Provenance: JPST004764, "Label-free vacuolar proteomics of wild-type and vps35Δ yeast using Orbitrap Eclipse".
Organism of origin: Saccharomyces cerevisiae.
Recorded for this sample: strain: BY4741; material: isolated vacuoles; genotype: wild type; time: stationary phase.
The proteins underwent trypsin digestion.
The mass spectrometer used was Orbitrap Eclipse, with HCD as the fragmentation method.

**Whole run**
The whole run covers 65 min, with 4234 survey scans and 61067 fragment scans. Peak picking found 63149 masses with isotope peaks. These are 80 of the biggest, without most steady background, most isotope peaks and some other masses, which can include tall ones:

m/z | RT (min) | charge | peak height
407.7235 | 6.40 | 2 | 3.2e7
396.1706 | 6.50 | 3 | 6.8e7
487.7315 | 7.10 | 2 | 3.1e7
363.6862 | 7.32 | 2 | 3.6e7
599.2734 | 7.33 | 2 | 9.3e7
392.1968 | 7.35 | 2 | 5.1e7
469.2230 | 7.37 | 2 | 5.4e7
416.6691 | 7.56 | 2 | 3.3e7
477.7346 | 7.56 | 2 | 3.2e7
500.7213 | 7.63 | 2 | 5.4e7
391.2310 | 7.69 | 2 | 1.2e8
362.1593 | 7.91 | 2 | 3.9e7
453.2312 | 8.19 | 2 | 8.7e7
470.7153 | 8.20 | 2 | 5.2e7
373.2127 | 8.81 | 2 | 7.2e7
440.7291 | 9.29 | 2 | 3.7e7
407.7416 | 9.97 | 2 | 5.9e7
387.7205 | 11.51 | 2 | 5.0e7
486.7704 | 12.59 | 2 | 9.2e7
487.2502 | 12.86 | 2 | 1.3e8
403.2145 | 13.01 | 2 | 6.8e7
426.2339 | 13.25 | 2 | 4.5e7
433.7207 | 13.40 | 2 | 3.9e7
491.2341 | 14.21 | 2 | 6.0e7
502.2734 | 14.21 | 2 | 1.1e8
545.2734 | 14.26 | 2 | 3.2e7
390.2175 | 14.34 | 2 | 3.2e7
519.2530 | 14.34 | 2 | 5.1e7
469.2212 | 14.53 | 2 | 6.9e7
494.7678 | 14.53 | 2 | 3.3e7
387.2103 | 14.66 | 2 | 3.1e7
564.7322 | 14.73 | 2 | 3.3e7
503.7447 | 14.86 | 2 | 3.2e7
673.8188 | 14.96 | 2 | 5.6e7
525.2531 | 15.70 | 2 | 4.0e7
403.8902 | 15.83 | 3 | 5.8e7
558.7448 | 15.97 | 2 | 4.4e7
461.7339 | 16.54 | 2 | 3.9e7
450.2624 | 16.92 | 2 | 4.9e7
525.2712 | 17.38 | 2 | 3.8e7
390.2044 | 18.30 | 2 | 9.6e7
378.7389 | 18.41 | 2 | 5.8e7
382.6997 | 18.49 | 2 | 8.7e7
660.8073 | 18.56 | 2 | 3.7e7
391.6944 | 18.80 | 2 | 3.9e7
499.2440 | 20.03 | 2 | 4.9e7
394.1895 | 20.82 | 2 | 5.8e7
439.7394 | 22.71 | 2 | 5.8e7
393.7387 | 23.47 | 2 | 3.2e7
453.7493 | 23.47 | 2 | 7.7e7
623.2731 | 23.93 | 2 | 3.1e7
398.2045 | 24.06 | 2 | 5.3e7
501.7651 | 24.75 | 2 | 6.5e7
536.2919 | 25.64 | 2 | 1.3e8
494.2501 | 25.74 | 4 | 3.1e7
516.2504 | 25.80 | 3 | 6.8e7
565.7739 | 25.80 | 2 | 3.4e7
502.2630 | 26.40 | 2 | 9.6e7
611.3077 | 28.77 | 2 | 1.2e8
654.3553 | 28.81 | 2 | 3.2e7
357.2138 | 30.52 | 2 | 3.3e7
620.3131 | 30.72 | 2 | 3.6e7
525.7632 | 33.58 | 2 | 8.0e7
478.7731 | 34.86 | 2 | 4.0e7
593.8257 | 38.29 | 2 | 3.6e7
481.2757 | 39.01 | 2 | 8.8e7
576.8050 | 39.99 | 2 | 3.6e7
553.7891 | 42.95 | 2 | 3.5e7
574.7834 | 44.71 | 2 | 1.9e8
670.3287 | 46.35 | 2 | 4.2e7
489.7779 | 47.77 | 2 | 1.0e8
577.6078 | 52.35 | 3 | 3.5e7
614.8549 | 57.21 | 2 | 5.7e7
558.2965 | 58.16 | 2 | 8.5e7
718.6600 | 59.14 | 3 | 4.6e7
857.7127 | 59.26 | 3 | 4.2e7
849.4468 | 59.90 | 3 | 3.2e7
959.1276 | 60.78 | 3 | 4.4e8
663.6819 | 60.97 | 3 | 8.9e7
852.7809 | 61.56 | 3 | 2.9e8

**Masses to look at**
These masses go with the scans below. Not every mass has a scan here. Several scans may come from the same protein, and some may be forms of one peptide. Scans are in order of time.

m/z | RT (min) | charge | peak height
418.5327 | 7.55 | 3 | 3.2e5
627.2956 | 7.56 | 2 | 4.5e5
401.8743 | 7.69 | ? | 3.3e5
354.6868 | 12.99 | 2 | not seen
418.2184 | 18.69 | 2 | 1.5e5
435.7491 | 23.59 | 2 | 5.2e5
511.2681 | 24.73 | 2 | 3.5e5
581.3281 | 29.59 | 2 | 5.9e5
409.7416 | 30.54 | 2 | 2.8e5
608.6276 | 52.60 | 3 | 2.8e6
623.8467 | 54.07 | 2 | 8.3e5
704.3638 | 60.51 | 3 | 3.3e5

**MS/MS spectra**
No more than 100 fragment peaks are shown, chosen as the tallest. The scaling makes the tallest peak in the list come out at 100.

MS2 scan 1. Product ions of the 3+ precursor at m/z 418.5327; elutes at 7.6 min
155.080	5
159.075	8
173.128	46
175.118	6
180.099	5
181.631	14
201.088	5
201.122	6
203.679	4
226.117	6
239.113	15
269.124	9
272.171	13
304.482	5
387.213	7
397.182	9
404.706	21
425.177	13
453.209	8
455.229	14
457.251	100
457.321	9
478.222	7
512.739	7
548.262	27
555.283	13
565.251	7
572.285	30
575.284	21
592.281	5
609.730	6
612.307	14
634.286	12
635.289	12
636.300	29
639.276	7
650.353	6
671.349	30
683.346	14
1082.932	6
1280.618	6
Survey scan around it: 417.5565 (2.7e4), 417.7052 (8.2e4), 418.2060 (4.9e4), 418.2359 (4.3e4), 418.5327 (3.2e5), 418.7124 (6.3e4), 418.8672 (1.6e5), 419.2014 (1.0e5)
Leading candidate: GTADTHVDPQGR
Assignment confidence: high
Also possible: -
From: Putative carboxymethylenebutenolidase (YDL086W, Q07505)
Annotation: 159.075 b2, 175.118 y1, 226.117 internal-PQ, 239.113 internal-TH, 404.706 y7(2+), 425.177 internal-ADTH, 453.209 internal-DTHV, 455.229 y8(2+), 457.251 y4, 512.739 y9(2+), 548.262 y10(2+), 572.285 y5, 671.349 y6

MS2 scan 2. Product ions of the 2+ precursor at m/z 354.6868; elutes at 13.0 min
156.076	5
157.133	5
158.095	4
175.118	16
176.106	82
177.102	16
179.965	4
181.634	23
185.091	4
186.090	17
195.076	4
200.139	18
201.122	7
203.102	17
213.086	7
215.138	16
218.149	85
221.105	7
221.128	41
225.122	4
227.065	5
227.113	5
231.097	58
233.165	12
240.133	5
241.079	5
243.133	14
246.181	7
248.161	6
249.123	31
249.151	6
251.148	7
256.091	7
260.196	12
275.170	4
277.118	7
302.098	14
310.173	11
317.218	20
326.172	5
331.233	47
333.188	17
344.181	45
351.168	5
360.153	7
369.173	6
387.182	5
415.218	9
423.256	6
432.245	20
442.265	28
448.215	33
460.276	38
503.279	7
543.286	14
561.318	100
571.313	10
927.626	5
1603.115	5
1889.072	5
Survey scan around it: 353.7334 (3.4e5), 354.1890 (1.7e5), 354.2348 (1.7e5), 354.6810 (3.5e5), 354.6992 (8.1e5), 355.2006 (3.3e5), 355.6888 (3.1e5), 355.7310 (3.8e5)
Leading candidate: unidentified

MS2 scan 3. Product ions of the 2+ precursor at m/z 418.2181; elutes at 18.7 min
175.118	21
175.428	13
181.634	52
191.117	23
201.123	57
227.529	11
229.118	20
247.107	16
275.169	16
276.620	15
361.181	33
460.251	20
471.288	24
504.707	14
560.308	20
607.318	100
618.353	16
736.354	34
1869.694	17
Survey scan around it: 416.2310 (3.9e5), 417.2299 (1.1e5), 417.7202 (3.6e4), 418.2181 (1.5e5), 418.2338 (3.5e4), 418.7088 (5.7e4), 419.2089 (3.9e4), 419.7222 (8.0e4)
Leading candidate: VEFVADR
Assignment confidence: high
Also possible: -
From: Ribonucleoside-diphosphate reductase small chain 1 (RNR2, P09938)
Annotation: 175.118 y1, 201.123 a2, 229.118 b2, 361.181 y3, 460.251 y4, 607.318 y5, 736.354 y6

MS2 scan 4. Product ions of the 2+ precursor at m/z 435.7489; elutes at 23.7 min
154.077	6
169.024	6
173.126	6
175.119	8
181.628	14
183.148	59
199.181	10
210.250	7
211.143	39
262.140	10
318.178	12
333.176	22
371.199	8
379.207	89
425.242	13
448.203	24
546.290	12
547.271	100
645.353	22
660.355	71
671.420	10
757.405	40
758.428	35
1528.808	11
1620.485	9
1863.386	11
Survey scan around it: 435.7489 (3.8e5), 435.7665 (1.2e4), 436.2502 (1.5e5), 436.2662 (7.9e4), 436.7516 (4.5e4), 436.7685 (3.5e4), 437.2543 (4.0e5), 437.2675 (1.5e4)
Leading candidate: LPIVDADK
Assignment confidence: high
Also possible: -
From: Dephospho-CoA kinase CAB5 (CAB5, Q03941)
Annotation: 183.148 a2, 211.143 b2, 262.140 y2, 333.176 y3, 379.207 y7(2+), 448.203 y4, 547.271 y5, 660.355 y6, 757.405 y7

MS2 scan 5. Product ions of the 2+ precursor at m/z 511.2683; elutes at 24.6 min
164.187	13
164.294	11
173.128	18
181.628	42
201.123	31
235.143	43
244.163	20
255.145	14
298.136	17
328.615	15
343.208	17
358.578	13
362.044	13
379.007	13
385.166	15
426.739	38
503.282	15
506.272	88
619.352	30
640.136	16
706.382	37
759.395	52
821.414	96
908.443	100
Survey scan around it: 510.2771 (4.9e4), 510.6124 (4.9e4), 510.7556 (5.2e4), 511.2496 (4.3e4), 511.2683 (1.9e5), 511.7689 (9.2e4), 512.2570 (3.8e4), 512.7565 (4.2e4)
Leading candidate: LSDSLYAPR
Assignment confidence: high
Also possible: -
From: GTP-binding protein RHO4 (RHO4, Q00246)
Annotation: 173.128 a2, 201.123 b2, 255.145 y2-NH3, 298.136 b3-H2O, 343.208 y3, 506.272 y4, 619.352 y5, 706.382 y6, 821.414 y7, 908.443 y8

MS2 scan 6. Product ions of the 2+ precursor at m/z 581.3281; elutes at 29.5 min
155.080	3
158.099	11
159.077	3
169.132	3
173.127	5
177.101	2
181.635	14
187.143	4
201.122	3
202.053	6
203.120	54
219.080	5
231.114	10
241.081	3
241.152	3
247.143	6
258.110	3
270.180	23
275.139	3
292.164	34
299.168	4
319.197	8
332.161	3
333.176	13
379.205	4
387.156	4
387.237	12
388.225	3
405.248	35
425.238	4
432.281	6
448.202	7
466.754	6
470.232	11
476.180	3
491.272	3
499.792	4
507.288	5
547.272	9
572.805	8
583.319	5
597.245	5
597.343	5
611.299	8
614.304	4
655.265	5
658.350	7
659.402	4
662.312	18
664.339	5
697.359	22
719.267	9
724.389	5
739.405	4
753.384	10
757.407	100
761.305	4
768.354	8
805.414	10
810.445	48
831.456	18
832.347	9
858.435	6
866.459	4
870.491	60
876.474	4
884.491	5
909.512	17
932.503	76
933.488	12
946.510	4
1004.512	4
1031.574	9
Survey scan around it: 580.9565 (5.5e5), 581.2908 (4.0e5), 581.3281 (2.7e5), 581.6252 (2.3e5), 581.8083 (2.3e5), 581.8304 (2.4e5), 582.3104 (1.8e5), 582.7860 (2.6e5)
Relative to scan 4, the neutral mass is about 291.16 Da heavier. The peaks in common include scan 4's y3, y4, y5, y7 and y7(2+).
Leading candidate: YKLPIVDADK
Assignment confidence: high
Also possible: -
From: Dephospho-CoA kinase CAB5 (CAB5, Q03941)
Annotation: 275.139 b2-NH3, 292.164 b2, 333.176 y3, 379.205 y7(2+), 387.237 b3-H2O, 388.225 b3-NH3, 405.248 b3, 425.238 internal-PIVD, 448.202 y4, 499.792 y9(2+), 547.272 y5, 611.299 internal-PIVDAD, 757.407 y7, 870.491 y8
Probably co-isolated: MVTGDNILTAK (2+, m/z 581.81): 231.114 b2, 319.197 y3, 332.161 b3, 432.281 y4, 659.402 y6, 831.456 y8, 932.503 y9, 1031.574 y10

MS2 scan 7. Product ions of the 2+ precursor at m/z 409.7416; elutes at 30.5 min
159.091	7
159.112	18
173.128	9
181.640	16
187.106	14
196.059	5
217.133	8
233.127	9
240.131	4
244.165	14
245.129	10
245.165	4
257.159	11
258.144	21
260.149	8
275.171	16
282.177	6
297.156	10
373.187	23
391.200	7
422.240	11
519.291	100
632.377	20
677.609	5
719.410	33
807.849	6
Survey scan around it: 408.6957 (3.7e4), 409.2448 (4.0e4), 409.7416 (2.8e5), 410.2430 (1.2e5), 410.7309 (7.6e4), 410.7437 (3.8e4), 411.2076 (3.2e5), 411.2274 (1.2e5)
Leading candidate: VSLPFQK
Assignment confidence: high
Also possible: -
From: Nuclear transport factor 2 (NTF2, P33331)
Annotation: 159.112 a2, 187.106 b2, 217.133 internal-PF-CO, 245.129 internal-PF, 257.159 y2-H2O, 258.144 y2-NH3, 260.149 y4(2+), 275.171 y2, 282.177 b3-H2O, 373.187 internal-PFQ, 422.240 y3, 519.291 y4, 632.377 y5, 719.410 y6

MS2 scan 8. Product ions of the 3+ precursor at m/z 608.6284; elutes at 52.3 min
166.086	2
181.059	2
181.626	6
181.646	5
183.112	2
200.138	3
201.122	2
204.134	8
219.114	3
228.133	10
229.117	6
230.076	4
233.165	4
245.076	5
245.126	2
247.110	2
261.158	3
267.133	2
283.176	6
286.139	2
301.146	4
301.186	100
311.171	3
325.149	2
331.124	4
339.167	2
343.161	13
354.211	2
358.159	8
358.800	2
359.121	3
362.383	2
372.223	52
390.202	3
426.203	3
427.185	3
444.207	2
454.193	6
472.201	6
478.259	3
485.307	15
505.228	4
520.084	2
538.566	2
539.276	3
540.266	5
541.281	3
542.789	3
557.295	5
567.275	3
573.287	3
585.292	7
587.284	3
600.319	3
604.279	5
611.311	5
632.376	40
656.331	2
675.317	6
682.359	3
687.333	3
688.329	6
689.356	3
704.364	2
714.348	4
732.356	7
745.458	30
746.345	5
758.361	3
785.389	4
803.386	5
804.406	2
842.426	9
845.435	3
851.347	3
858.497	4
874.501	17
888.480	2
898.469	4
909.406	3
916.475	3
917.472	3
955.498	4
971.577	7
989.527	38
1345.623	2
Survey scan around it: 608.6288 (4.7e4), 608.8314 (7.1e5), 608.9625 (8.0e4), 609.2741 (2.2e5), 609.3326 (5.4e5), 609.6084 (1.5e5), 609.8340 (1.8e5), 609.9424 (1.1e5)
Leading candidate: no reliable match

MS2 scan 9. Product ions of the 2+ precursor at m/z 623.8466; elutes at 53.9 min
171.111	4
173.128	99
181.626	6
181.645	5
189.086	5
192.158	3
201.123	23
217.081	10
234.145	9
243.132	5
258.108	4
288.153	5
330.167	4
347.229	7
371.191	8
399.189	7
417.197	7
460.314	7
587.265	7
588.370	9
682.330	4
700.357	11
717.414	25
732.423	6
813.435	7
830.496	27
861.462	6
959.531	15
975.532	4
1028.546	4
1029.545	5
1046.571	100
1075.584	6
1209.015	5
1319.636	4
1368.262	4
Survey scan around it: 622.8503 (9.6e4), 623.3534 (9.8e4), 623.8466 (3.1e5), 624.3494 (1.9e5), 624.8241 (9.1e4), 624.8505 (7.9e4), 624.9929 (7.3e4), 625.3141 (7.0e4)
Leading candidate: SISEIEQLLSK
Assignment confidence: high
Also possible: -
From: ATP synthase subunit 4, mitochondrial (ATP4, P05626)
Annotation: 173.128 a2, 189.086 internal-SE-CO, 201.123 b2, 217.081 internal-SE, 234.145 y2, 243.132 internal-EI, 258.108 internal-EQ, 288.153 b3, 330.167 internal-ISE, 347.229 y3, 371.191 internal-IEQ, 399.189 b4-H2O, 417.197 b4, 460.314 y4, 588.370 y5, 717.414 y6, 830.496 y7, 959.531 y8, 1029.545 y9-NH3, 1046.571 y9

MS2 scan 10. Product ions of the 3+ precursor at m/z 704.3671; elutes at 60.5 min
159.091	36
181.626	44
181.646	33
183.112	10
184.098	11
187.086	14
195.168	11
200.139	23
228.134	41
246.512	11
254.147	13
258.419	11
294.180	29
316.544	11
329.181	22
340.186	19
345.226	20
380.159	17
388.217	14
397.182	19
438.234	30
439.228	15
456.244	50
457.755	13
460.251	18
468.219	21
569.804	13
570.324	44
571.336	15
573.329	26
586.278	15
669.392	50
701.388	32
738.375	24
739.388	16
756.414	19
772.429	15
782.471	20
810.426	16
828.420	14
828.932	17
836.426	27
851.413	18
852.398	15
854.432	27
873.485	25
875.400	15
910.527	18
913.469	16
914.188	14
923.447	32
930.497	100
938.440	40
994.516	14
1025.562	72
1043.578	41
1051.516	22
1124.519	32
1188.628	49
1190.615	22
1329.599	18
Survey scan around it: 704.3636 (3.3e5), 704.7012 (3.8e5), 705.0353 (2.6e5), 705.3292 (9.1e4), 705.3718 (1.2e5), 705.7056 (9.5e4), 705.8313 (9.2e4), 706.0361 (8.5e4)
Leading candidate: QVVEPGQNAYDQIVLYFK
Assignment confidence: high
Also possible: -
From: Dephospho-CoA kinase CAB5 (CAB5, Q03941)
Annotation: 200.139 a2, 228.134 b2, 294.180 y2, 397.182 internal-PGQN, 438.234 b4-H2O, 456.244 b4, 468.219 internal-PGQNA, 570.324 y4, 669.392 y5, 738.375 b7, 782.471 y6, 828.420 y14(2+), 910.527 y7, 923.447 b9, 1025.562 y8, 1188.628 y9, 1329.599 b12

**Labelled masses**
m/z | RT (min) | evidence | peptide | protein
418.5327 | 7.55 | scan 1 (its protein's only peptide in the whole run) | GTADTHVDPQGR | YDL086W (rests on one peptide)
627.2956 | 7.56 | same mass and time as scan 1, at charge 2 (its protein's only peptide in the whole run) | GTADTHVDPQGR | YDL086W (rests on one peptide)
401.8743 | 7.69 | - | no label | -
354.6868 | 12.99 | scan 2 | no label | -
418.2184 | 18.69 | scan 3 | VEFVADR | RNR2
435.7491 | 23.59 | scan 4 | LPIVDADK | CAB5
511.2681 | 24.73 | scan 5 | LSDSLYAPR | RHO4
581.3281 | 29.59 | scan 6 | YKLPIVDADK | CAB5
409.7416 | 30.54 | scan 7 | VSLPFQK | NTF2
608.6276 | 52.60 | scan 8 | no label | -
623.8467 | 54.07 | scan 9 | SISEIEQLLSK | ATP4
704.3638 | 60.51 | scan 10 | QVVEPGQNAYDQIVLYFK | CAB5

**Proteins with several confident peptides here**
- Scans 4, 6 and 10: 3 peptides of Dephospho-CoA kinase CAB5 (CAB5, Q03941). These scans cover residues 25-34 and 38-55 of its 241 residues.